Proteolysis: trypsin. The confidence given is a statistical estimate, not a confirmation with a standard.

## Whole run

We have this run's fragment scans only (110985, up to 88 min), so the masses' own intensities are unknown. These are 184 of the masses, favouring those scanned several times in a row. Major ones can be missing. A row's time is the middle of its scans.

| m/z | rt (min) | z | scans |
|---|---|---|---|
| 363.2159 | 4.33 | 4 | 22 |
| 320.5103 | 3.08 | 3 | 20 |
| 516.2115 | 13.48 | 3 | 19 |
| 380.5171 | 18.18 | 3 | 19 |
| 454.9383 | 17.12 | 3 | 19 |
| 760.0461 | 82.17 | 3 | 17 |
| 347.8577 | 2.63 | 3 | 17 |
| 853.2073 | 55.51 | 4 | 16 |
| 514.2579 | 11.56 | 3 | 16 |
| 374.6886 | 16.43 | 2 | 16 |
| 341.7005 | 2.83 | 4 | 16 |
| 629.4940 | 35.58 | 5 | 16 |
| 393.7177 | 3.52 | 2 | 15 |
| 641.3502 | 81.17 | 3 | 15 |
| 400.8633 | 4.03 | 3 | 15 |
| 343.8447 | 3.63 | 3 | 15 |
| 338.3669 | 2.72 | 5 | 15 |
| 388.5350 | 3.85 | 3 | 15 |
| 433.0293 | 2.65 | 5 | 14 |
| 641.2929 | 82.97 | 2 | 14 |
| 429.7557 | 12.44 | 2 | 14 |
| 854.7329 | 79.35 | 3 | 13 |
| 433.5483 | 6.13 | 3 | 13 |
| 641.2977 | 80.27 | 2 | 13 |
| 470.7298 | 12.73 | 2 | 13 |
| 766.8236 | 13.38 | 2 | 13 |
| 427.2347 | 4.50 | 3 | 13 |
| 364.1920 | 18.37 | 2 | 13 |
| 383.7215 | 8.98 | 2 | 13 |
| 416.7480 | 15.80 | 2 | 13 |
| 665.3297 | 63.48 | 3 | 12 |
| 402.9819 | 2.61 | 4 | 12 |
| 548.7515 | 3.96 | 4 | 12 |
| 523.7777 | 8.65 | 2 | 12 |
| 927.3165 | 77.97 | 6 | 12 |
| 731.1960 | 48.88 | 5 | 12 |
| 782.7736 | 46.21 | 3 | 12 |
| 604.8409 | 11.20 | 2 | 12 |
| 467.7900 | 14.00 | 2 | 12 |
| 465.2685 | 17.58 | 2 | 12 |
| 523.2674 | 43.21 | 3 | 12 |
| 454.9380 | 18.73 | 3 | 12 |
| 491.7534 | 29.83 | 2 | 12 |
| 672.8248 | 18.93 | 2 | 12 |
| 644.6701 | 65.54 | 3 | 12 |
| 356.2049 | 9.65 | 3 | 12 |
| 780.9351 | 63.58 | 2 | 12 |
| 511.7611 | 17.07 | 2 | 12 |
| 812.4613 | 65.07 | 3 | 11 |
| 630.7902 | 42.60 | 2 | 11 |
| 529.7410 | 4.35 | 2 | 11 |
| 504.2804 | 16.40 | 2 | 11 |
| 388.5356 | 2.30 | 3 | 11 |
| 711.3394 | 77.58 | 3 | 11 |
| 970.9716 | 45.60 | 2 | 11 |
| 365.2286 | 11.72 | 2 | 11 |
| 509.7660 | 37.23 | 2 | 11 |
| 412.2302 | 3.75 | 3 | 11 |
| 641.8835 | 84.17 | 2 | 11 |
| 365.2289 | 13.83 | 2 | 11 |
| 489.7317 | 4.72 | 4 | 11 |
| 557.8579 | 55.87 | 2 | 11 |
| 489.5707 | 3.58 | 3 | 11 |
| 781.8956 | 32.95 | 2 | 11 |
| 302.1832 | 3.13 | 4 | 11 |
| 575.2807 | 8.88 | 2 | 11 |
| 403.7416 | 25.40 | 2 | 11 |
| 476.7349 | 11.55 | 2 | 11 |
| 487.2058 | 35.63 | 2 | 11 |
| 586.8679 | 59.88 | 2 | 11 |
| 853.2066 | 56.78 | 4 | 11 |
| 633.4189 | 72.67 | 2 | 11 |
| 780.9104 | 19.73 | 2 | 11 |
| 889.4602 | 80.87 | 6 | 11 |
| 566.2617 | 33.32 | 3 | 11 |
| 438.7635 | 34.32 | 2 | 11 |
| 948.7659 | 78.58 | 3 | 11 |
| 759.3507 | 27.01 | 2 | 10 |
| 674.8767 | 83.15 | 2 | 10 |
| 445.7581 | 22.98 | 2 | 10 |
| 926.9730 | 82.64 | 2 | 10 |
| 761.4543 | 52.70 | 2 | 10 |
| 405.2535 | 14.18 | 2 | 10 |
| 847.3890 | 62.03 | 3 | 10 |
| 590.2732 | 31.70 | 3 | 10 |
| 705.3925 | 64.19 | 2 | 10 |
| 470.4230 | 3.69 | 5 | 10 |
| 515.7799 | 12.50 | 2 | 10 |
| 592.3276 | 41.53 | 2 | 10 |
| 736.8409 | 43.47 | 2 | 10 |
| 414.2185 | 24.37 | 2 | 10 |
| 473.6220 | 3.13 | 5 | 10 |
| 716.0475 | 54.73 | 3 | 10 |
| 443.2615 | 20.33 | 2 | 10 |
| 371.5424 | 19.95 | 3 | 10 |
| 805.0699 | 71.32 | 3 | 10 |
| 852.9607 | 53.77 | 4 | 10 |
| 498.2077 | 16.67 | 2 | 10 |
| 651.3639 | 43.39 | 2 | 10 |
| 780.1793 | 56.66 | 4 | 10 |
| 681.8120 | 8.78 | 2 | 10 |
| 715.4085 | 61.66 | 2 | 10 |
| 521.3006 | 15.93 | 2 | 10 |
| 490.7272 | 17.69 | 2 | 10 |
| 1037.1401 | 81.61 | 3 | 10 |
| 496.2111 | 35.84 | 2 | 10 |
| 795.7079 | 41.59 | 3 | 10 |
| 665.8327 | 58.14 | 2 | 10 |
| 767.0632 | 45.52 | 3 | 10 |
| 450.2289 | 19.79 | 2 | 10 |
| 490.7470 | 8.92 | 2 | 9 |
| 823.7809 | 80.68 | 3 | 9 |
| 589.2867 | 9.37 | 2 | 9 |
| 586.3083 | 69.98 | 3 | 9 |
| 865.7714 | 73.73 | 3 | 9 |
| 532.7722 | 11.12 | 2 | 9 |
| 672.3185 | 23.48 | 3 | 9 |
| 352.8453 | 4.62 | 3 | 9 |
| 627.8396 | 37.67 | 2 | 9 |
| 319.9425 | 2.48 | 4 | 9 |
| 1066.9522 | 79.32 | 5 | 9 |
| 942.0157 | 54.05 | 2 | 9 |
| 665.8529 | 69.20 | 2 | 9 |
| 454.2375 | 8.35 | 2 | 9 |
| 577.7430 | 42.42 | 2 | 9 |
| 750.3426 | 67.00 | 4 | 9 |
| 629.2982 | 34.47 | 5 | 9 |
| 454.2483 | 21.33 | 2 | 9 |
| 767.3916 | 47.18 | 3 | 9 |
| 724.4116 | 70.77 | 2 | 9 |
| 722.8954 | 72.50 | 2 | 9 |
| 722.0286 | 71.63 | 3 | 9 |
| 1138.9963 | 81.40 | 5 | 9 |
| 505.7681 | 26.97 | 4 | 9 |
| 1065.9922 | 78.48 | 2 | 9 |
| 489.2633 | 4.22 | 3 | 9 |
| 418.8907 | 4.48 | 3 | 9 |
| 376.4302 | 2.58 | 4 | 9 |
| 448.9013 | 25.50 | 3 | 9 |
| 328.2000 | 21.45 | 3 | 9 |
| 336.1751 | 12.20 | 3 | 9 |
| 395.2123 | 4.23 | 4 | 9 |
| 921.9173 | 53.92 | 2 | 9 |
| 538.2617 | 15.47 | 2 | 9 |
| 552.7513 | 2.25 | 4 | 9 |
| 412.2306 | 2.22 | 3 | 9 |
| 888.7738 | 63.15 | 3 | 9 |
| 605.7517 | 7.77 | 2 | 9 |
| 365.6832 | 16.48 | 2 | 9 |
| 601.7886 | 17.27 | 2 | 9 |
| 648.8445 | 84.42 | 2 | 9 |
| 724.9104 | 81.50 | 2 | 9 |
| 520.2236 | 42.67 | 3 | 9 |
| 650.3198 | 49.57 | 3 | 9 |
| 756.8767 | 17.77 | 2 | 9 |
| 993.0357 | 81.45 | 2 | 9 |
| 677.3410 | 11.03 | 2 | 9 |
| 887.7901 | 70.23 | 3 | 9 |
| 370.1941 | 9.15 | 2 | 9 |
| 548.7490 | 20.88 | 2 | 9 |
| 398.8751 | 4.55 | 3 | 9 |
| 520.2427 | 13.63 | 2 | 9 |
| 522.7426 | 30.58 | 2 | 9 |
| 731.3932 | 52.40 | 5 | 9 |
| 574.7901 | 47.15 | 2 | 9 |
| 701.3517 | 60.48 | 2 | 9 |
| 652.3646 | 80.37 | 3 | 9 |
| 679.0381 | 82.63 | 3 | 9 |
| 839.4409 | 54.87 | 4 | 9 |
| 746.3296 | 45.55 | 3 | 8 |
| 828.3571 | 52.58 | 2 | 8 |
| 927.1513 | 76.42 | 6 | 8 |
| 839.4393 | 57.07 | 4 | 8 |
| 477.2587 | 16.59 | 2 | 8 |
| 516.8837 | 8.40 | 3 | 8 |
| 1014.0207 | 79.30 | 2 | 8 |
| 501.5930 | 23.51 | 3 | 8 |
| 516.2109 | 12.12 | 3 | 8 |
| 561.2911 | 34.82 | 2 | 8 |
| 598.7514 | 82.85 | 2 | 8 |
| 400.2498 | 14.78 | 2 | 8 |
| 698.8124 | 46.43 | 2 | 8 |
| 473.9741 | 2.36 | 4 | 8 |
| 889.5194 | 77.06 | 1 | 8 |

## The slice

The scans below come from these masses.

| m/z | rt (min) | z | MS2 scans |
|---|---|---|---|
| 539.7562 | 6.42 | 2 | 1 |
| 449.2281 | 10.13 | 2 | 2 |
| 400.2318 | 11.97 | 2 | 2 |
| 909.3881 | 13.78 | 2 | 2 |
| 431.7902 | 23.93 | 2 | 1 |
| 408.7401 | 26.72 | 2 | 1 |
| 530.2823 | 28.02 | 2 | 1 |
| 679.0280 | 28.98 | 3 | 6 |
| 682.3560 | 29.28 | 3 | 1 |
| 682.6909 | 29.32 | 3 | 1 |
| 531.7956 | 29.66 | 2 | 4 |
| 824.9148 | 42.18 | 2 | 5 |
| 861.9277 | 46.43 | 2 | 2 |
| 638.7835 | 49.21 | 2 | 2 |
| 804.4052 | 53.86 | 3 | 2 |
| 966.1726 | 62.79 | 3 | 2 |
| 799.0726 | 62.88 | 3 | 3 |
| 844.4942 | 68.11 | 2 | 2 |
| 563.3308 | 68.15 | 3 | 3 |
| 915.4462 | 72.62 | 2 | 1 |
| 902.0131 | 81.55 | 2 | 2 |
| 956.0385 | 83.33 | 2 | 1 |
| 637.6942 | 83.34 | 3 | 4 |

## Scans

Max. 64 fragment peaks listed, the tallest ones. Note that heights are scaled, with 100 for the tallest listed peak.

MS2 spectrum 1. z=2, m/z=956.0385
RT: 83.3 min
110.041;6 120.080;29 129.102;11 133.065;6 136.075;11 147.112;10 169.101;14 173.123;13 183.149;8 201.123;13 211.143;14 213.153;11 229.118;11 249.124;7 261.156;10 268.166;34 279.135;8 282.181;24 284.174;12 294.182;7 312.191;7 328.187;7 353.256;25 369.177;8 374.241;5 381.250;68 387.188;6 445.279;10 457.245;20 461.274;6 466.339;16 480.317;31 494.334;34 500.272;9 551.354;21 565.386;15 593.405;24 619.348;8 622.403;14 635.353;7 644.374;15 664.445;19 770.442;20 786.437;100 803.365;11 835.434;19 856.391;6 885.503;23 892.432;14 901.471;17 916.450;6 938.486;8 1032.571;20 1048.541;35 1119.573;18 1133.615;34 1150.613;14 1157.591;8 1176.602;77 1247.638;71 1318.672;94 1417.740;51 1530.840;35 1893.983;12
Peak annotations: 147.112 y1, 261.156 y2, 374.241 y3, 445.279 y4, 644.374 y6, 786.437 y8, 901.471 y9, 1048.541 y10, 1119.573 y11, 1176.602 y12, 1247.638 y13, 1318.672 y14, 1417.740 y15, 1530.840 y16, 211.143 b2, 282.181 b3, 381.250 b4, 494.334 b5, 593.405 b6, 664.445 b7, 129.102 y1-18, 183.149 a2, 353.256 a4, 466.339 a5, 268.166 internal PAV, 480.317 internal PAVLV, 551.354 internal PAVLVA, 120.080 imm. F
Proposed peptides:
1) LPAVLVAAGAFDAAAQALNK (secure, 99%)

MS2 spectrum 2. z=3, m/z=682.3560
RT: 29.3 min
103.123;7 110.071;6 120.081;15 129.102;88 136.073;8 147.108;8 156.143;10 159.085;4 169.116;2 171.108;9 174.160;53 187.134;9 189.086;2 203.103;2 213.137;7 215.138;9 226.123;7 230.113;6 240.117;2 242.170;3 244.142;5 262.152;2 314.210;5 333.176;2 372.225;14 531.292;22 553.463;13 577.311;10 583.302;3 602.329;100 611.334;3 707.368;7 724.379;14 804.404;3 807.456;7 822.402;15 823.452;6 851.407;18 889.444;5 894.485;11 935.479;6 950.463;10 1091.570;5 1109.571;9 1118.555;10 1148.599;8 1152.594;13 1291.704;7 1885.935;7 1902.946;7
Peak annotations: 372.225 y3, 707.368 y6, 822.402 y7, 935.479 y8, 577.311 b5, 724.379 b6, 823.452 b7, 894.485 b8, 1109.571 b10, 129.102 y1-18, 602.329 y5-18, 1091.570 b10-18, 110.071 imm. H, 120.081 imm. F
Proposed peptides:
1) KPDVHFVATNIDSTFPQK at M+1 (probable, 90%)

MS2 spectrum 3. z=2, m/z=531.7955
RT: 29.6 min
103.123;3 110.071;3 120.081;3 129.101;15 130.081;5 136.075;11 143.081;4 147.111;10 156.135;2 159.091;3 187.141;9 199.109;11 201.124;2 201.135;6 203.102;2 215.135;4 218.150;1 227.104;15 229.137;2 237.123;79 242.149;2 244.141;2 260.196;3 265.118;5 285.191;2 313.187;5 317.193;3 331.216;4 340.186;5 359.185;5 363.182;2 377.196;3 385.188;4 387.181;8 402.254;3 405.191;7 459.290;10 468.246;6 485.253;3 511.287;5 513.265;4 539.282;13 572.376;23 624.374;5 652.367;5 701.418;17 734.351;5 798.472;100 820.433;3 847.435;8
Peak annotations: 147.111 y1, 260.196 y2, 459.290 y5, 572.376 y6, 701.418 y7, 798.472 y8, 265.118 b2, 129.101 y1-18, 237.123 a2, 143.081 internal AA, 199.109 internal PE-28, 227.104 internal PE, 242.149 internal LGA, 313.187 internal LGAA, 340.186 internal PEL, 468.246 internal PELGA, 539.282 internal PELGAA, 136.075 imm. Y
Proposed peptides:
1) TYPELGAALK (secure, 99%)

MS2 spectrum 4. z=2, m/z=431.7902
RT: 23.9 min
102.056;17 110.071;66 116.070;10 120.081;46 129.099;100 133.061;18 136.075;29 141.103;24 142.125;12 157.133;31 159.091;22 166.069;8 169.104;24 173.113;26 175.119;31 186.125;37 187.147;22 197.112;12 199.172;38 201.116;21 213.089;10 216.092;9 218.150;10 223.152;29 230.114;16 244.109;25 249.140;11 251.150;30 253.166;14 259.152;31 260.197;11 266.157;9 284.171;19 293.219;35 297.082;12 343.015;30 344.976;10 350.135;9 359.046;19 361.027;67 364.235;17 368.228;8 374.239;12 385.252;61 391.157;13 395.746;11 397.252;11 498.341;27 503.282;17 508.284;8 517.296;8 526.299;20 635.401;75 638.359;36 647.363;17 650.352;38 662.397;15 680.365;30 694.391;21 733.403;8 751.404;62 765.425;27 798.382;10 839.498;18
Peak annotations: 175.119 y1, 385.252 y3, 498.341 y4, 635.401 y5, 364.235 b3, 368.228 y3-17, 110.071 imm. H
Proposed peptides:
1) LIHIPIR at M+1 (uncertain, 45%)
2) ILHLPLR at M+1 (uncertain, 45%)

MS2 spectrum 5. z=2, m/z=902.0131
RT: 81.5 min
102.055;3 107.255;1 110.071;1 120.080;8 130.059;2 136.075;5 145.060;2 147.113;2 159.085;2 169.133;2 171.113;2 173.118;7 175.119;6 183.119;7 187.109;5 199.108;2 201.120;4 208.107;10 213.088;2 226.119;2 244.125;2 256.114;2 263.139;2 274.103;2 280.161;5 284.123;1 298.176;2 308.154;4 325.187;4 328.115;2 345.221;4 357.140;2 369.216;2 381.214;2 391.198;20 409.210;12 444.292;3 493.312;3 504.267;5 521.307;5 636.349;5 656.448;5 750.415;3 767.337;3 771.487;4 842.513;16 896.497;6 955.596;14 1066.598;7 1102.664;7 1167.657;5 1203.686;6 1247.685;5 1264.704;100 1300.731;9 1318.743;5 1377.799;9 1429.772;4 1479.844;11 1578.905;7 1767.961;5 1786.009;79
Peak annotations: 175.119 y1, 636.349 y5, 896.497 y7, 1066.598 y9, 1264.704 y11, 1377.799 y12, 226.119 b2, 325.187 b3, 1247.685 y11-17, 208.107 b2-18, 409.210 b4-17, 521.307 b5-18, 298.176 internal PVT, 369.216 internal LPTG, 120.080 imm. F
Proposed peptides:
1) QPVTLPTGLFIFNSIR (secure, 99%)

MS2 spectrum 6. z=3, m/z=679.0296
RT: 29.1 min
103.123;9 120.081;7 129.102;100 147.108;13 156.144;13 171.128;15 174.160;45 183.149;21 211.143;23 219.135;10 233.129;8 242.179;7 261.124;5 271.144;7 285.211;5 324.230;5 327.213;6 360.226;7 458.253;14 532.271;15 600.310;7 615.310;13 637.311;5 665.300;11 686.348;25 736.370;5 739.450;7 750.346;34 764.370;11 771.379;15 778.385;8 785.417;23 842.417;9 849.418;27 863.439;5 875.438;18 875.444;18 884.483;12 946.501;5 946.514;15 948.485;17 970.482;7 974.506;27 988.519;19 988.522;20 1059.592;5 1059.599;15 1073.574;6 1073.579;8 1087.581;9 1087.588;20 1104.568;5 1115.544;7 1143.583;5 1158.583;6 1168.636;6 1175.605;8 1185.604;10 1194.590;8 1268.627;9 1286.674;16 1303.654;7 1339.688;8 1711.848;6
Peak annotations: 360.226 y3, 532.271 y5, 750.346 y7, 849.418 y8, 948.485 y9, 1104.568 y11, 1175.605 y12, 778.385 y16^2, 1711.848 y18, 211.143 b2, 324.230 b3, 988.522 b11, 1087.588 b12, 129.102 y1-18, 615.310 y6-64, 686.348 y7-64, 884.483 y9-64, 1158.583 y12-17, 785.417 b8-18, 1168.636 b13-18, 183.149 a2, 1059.599 a12
Proposed peptides:
1) LPLVGGHEGAGVVVAM(ox)GDNVK (probable, 90%)

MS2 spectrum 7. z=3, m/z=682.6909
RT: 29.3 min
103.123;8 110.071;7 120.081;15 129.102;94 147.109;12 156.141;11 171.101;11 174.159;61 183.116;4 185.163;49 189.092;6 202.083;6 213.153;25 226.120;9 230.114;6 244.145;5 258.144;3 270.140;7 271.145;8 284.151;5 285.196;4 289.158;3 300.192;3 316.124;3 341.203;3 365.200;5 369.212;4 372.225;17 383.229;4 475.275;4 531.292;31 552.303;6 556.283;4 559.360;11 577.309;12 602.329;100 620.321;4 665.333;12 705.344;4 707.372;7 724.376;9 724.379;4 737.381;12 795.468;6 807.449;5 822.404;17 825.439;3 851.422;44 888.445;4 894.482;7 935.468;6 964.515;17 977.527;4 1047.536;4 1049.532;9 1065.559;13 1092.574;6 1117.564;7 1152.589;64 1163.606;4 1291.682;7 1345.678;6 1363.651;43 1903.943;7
Peak annotations: 372.225 y3, 707.372 y6, 822.404 y7, 1049.532 y9, 577.309 b5, 289.158 b5^2, 724.379 b6, 894.482 b8, 129.102 y1-18, 258.144 y2-17, 602.329 y5-18, 977.527 b9-18, 110.071 imm. H, 120.081 imm. F
Proposed peptides:
1) KPDVHFVATNIDSTFPQK at M+2 (probable, 90%)

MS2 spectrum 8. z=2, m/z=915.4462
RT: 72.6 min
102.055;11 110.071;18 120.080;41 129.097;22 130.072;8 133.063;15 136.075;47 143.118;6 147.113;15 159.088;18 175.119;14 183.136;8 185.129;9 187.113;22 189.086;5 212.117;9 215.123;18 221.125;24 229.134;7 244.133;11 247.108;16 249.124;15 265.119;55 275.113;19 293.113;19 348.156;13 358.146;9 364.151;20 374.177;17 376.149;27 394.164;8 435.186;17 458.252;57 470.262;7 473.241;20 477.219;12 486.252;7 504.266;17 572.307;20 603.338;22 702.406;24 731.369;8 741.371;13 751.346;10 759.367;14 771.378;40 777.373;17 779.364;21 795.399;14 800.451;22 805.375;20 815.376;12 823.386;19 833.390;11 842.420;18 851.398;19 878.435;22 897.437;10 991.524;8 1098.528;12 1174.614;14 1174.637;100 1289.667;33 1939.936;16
Peak annotations: 147.113 y1, 504.266 y4, 603.338 y5, 702.406 y6, 1174.637 y10, 1289.667 y11, 293.113 b2, 394.164 b3, 244.133 y2-18, 486.252 y4-18, 842.420 y14-17^2, 376.149 b3-18, 102.055 a1, 265.119 a2, 364.151 internal TFD, 473.241 internal PEFV, 572.307 internal PEFVV, 120.080 imm. F, 136.075 imm. Y
Proposed peptides:
1) EYTFDPEFVVVELDK (secure, 99%)

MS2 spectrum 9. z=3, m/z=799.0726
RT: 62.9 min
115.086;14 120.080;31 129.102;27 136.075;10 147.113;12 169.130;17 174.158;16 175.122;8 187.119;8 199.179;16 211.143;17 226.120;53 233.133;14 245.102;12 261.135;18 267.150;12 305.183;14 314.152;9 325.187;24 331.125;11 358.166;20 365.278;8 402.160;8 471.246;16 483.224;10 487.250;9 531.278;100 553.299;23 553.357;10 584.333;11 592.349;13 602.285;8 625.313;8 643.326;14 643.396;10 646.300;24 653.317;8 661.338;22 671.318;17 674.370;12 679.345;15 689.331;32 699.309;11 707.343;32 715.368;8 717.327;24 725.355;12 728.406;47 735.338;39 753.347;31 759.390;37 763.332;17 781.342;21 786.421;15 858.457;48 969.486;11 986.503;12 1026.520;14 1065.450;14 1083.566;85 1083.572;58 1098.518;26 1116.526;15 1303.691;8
Peak annotations: 147.113 y1, 305.183 y3, 531.278 y5, 646.300 y6, 759.390 y7, 858.457 y8, 1083.566 y10, 471.246 b4, 584.333 b5, 715.368 b6, 1116.526 b10, 129.102 y1-18, 969.486 y9-17, 1098.518 b10-18, 199.179 a2, 325.187 internal VPQ, 331.125 internal SQD, 402.160 internal ASQD, 553.299 internal PQVLD
Proposed peptides:
1) LLDELMASQDPVPQVLDPESAK (secure, 99%)

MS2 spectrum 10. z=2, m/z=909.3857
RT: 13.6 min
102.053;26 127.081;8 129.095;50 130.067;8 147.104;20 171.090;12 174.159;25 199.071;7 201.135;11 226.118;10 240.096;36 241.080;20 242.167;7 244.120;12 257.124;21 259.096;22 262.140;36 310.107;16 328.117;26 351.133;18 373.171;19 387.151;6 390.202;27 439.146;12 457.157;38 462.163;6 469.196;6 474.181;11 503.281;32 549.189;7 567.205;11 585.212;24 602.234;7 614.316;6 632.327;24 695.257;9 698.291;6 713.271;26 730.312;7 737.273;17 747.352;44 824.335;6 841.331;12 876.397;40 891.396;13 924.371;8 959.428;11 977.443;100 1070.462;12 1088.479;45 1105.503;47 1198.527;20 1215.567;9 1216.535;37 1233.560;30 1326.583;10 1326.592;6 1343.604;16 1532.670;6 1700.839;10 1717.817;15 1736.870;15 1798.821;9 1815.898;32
Peak annotations: no ion series assigned
Proposed peptides: no confident match

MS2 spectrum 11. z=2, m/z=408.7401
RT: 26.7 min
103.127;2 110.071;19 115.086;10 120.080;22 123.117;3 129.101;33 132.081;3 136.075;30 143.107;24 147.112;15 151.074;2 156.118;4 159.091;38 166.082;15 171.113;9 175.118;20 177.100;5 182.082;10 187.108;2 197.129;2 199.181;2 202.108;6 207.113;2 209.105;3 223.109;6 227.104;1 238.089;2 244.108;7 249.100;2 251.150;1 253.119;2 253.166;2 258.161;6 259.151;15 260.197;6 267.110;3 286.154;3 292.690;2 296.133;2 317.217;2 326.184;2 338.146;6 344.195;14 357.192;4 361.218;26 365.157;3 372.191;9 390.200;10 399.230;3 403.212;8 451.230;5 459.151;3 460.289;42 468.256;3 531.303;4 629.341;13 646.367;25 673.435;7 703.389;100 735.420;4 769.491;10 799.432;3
Peak annotations: 175.118 y1, 361.218 y3, 460.289 y4, 646.367 y5, 703.389 y6, 171.113 b2, 357.192 b3, 344.195 y3-17, 629.341 y5-17, 187.108 internal VS, 244.108 internal GW, 258.161 internal WV-28, 286.154 internal WV, 159.091 imm. W
Proposed peptides:
1) IGWVVSR (secure, 98%)

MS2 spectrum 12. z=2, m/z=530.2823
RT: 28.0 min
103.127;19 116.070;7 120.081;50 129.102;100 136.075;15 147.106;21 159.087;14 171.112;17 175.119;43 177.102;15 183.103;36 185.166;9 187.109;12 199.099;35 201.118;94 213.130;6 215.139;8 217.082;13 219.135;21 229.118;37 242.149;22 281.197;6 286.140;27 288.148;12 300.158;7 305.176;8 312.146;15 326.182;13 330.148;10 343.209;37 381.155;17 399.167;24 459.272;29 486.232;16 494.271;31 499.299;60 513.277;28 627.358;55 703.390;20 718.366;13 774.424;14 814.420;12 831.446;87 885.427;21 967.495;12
Peak annotations: 175.119 y1, 343.209 y3, 499.299 y5, 627.358 y6, 774.424 y7, 831.446 y8, 229.118 b2, 286.140 b3, 326.182 y3-17, 120.081 imm. F
Proposed peptides:
1) DLGFQGVPAR (secure, 99%)

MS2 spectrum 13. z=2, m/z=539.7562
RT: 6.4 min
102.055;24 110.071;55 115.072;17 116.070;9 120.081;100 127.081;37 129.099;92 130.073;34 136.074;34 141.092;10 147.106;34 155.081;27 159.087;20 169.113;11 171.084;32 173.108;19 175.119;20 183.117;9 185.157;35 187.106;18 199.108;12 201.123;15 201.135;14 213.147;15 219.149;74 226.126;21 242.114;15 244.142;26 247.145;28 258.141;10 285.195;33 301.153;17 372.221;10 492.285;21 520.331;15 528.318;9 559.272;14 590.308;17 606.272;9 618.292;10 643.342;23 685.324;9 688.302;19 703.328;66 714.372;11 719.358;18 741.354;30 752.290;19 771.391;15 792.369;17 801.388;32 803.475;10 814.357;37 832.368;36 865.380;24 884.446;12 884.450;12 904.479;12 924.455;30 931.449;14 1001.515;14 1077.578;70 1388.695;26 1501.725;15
Peak annotations: 606.272 y5, 703.328 y6, 832.368 y7, 247.145 b2, 685.324 y6-18, 814.357 y7-18, 219.149 a2, 102.055 imm. E, 120.081 imm. F
Proposed peptides:
1) FVEPNTEDK (secure, 99%)

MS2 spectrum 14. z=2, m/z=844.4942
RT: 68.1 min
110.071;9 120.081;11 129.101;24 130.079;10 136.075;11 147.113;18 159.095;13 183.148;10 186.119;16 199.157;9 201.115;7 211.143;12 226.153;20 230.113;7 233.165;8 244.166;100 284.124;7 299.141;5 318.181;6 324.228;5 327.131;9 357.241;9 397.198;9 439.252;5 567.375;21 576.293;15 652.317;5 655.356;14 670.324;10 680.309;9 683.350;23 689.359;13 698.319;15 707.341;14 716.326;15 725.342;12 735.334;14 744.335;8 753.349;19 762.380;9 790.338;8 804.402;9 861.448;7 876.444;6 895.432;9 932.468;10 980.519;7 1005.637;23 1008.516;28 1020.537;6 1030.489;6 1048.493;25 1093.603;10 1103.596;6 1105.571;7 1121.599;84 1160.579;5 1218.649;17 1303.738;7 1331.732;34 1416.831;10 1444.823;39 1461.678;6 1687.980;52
Peak annotations: 147.113 y1, 244.166 y2, 1005.637 y9, 318.181 b3, 683.350 b6, 895.432 b8, 1008.516 b9, 1121.599 b10, 1218.649 b11, 1331.732 b12, 1444.823 b13, 129.101 y1-18, 226.153 y2-18, 1103.596 b10-18, 233.165 a2, 655.356 a6, 980.519 a9, 1093.603 a10, 1303.738 a12, 1416.831 a13, 1687.980 parent, 183.148 internal IP-28, 211.143 internal IP, 324.228 internal LIP, 439.252 internal PDLI, 110.071 imm. H, 120.081 imm. F
Proposed peptides:
1) FLGLDHPDLIPLLPK (secure, 99%)

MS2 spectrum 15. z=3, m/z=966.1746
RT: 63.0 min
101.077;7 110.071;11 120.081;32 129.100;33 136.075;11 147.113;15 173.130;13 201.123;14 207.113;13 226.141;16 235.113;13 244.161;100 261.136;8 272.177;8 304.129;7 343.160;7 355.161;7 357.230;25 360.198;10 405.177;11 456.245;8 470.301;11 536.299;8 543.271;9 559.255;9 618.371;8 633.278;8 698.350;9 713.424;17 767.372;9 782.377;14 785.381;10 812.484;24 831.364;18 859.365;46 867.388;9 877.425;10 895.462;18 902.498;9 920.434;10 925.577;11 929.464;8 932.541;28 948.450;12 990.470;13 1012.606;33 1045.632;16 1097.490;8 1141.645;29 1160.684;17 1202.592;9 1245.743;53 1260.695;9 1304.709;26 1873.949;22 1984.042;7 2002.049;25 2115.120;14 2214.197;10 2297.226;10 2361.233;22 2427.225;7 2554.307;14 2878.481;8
Peak annotations: 147.113 y1, 713.424 y6, 812.484 y7, 925.577 y8, 1012.606 y9, 1141.645 y10, 1304.709 y11, 1873.949 y16, 2002.049 y17, 2115.120 y18, 2214.197 y19, 2361.233 y20, 782.377 b7, 895.462 b8, 1984.042 y17-18, 2297.226 y20-64, 304.129 b3-18, 405.177 b4-18, 207.113 a2, 343.160 internal VNE, 355.161 internal PEQ, 456.245 internal LVNE, 120.081 imm. F, 136.075 imm. Y
Proposed peptides:
1) FSSTLM(ox)VIKPEQSQYESLVNEIIPK (secure, 99%)

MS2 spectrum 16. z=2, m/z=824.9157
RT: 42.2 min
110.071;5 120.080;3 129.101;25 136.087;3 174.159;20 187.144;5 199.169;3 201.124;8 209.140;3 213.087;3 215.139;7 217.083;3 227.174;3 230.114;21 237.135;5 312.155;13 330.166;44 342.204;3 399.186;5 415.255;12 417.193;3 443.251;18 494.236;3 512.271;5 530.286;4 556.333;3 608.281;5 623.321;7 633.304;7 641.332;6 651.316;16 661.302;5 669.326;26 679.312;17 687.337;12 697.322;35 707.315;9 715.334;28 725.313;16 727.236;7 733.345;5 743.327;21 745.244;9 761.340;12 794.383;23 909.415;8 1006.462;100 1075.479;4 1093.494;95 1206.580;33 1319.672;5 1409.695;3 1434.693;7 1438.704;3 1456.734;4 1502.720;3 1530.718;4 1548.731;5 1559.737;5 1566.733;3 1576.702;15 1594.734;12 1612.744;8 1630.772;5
Peak annotations: 494.236 y4, 608.281 y5, 794.383 y7, 909.415 y8, 1006.462 y9, 1093.494 y10, 1206.580 y11, 1319.672 y12, 1434.693 y13, 215.139 b2, 330.166 b3, 443.251 b4, 556.333 b5, 1075.479 y10-18, 312.155 b3-18, 187.144 a2, 415.255 a4, 201.124 internal LS, 213.087 internal PD, 217.083 internal TD, 227.174 internal LL, 342.204 internal DLL, 399.186 internal PDSV
Proposed peptides:
1) ITDLLSPDSVNSMTR (secure, 99%)

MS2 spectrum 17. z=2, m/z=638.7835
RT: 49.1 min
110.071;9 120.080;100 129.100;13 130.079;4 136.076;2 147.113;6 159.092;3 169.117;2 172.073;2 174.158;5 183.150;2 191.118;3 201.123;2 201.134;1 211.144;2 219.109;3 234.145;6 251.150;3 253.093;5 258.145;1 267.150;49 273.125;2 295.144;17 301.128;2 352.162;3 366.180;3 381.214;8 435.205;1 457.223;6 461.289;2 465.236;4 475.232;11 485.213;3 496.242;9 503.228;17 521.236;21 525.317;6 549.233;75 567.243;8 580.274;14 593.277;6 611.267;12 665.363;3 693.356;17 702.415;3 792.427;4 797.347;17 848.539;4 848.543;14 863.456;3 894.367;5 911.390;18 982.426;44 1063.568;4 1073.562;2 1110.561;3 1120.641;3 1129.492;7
Peak annotations: 147.113 y1, 234.145 y2, 381.214 y3, 496.242 y4, 611.267 y5, 797.347 y6, 911.390 y7, 982.426 y8, 1129.492 y9, 295.144 b2, 366.180 b3, 894.367 y7-17, 267.150 a2, 301.128 internal NW, 120.080 imm. F, 159.092 imm. W
Proposed peptides:
1) FFANWDDFSK (secure, 99%)

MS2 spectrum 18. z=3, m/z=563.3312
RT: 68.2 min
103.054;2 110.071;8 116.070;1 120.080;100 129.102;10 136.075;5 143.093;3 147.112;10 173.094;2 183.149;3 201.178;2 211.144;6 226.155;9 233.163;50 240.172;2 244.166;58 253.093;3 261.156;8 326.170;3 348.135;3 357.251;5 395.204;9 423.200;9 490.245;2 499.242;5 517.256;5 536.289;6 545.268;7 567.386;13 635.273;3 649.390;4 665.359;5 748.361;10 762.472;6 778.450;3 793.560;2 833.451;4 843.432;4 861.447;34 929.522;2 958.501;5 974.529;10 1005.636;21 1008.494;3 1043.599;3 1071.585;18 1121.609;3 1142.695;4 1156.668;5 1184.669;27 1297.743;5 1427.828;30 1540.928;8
Same neutral mass as scan 14, at another charge and at about the same time. Shared peaks include that scan's b10, y1, y2 and y9.
Peak annotations: 147.112 y1, 244.166 y2, 357.251 y3, 567.386 y5, 793.560 y7, 1005.636 y9, 1142.695 y10, 1427.828 y13, 1540.928 y14, 261.156 b2, 1121.609 b10, 129.102 y1-18, 226.155 y2-18, 233.163 a2, 183.149 internal IP-28, 211.144 internal IP, 253.093 internal DH, 326.170 internal PDL, 423.200 internal GLDH, 649.390 internal PDLIPL, 110.071 imm. H, 120.080 imm. F
Proposed peptides:
1) FLGLDHPDLIPLLPK (secure, 99%)

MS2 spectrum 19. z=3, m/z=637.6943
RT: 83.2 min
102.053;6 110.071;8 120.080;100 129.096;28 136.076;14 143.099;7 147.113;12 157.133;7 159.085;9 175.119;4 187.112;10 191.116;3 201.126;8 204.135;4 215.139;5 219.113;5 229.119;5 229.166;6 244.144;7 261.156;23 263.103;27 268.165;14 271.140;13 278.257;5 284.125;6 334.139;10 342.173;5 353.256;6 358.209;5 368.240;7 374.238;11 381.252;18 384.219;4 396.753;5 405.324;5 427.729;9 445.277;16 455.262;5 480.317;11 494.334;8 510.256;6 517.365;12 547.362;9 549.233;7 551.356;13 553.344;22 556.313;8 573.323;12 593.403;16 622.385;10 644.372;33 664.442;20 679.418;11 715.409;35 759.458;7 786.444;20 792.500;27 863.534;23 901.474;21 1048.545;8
The same neutral mass as scan 1, in a different charge state and at about the same time. Recurring here: scan 1's y1, y2, y3, y4, y6, y8, y9 and y10.
Peak annotations: 147.113 y1, 261.156 y2, 374.238 y3, 445.277 y4, 644.372 y6, 715.409 y7, 358.209 y7^2, 786.444 y8, 901.474 y9, 1048.545 y10, 381.252 b4, 494.334 b5, 593.403 b6, 664.442 b7, 792.500 b9, 863.534 b10, 556.313 y5-17, 353.256 a4, 191.116 internal AF-28, 219.113 internal AF, 263.103 internal FD, 268.165 internal PAV, 271.140 internal AAQ, 334.139 internal AFD, 480.317 internal PAVLV, 551.356 internal PAVLVA, 120.080 imm. F
Proposed peptides:
1) LPAVLVAAGAFDAAAQALNK (secure, 99%)

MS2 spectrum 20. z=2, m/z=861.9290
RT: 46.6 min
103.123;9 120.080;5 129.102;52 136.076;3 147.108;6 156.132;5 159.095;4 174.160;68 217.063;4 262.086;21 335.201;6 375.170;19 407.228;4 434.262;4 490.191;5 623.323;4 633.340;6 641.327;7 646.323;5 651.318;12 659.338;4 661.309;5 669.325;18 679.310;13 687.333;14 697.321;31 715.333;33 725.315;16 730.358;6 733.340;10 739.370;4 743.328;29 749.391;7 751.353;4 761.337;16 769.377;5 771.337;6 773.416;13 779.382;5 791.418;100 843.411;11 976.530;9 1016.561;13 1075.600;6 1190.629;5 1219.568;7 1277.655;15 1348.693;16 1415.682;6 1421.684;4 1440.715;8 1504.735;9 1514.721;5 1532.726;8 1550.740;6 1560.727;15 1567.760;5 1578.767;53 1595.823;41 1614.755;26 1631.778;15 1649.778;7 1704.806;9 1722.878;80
Peak annotations: 434.262 y4, 976.530 y9, 1075.600 y10, 1190.629 y11, 1277.655 y12, 1348.693 y13, 262.086 b2, 375.170 b3, 129.102 y1-18
Proposed peptides:
1) M(ox)NLASDVNLDSLVTSK (probable, 90%)

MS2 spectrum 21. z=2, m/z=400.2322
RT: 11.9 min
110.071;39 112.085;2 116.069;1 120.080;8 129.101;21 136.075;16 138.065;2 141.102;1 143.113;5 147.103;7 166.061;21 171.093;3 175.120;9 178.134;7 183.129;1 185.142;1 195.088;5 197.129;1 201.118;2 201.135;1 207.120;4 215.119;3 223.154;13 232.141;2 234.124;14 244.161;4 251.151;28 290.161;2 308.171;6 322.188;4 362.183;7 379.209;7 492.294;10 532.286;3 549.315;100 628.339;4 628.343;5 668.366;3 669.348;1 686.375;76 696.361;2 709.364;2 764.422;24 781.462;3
Peak annotations: 175.120 y1, 232.141 y2, 379.209 y3, 492.294 y4, 549.315 y5, 686.375 y6, 251.151 b2, 308.171 b3, 362.183 y3-17, 532.286 y5-17, 669.348 y6-17, 290.161 b3-18, 223.154 a2, 195.088 internal HG, 110.071 imm. H, 120.080 imm. F
Proposed peptides:
1) LHGIFGR (probable, 95%)
2) LHGLFGR (outside chance, 5%)

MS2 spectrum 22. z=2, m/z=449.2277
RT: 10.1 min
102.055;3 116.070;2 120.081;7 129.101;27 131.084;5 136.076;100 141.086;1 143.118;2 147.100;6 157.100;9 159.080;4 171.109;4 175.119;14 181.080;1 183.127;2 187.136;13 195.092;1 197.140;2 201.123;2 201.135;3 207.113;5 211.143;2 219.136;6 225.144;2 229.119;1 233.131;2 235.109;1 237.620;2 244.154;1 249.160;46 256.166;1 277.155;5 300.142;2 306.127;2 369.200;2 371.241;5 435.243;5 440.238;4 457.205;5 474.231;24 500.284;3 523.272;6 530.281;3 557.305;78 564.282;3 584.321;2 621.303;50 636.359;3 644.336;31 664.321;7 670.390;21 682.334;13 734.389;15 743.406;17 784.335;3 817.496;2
Peak annotations: 175.119 y1, 435.243 y3, 564.282 y4, 621.303 y5, 734.389 y6, 277.155 b2, 371.241 y3-64, 500.284 y4-64, 557.305 y5-64, 670.390 y6-64, 249.160 a2, 102.055 imm. E, 136.076 imm. Y
Proposed peptides:
1) YLGEIM(ox)R (secure, 99%)

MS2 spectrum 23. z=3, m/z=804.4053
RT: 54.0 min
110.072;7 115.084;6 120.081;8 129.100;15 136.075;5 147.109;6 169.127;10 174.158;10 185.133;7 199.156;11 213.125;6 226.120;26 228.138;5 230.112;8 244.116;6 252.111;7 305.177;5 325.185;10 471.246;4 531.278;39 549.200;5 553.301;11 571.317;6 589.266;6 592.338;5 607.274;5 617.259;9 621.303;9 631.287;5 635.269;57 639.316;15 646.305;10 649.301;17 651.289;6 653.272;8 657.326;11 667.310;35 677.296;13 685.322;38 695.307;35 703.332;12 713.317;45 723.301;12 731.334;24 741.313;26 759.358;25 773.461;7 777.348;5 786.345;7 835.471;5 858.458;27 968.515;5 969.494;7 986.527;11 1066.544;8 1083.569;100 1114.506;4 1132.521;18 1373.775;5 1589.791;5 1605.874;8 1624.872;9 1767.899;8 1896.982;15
Relative to scan 9, the neutral mass is about 16.00 Da heavier. Recurring here: scan 9's b4, y5, y6, y8 and y10. Moved by the same mass: scan 9's b10 to 1132.521.
Peak annotations: 531.278 y5, 646.305 y6, 858.458 y8, 1083.569 y10, 471.246 b4, 1132.521 b10, 968.515 y9-18, 969.494 y9-17, 1066.544 y10-17, 1114.506 b10-18, 325.185 internal VPQ, 553.301 internal PQVLD
Proposed peptides:
1) LLDELM(ox)ASQDPVPQVLDPESAK (probable, 90%)

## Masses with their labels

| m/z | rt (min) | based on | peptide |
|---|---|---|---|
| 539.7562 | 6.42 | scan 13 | FVEPNTEDK |
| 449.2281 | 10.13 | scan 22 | YLGEIM(ox)R |
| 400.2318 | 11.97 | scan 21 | LHGIFGR |
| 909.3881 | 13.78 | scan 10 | unknown |
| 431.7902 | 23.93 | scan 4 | LIHIPIR at M+1 (I or L uncertain) |
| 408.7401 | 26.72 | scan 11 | IGWVVSR |
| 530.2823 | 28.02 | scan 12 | DLGFQGVPAR |
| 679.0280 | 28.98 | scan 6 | LPLVGGHEGAGVVVAM(ox)GDNVK |
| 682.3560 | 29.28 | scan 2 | KPDVHFVATNIDSTFPQK at M+1 |
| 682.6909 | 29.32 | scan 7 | KPDVHFVATNIDSTFPQK at M+2 |
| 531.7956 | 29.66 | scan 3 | TYPELGAALK |
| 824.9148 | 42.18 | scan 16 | ITDLLSPDSVNSMTR |
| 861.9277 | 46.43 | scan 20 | M(ox)NLASDVNLDSLVTSK |
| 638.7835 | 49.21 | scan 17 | FFANWDDFSK |
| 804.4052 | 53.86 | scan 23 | LLDELM(ox)ASQDPVPQVLDPESAK |
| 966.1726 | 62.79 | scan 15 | FSSTLM(ox)VIKPEQSQYESLVNEIIPK |
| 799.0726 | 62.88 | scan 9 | LLDELMASQDPVPQVLDPESAK |
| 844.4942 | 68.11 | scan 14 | FLGLDHPDLIPLLPK |
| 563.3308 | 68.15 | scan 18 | FLGLDHPDLIPLLPK |
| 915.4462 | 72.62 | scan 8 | EYTFDPEFVVVELDK |
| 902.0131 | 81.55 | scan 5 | QPVTLPTGLFIFNSIR |
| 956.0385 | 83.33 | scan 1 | LPAVLVAAGAFDAAAQALNK |
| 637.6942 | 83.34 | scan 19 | LPAVLVAAGAFDAAAQALNK |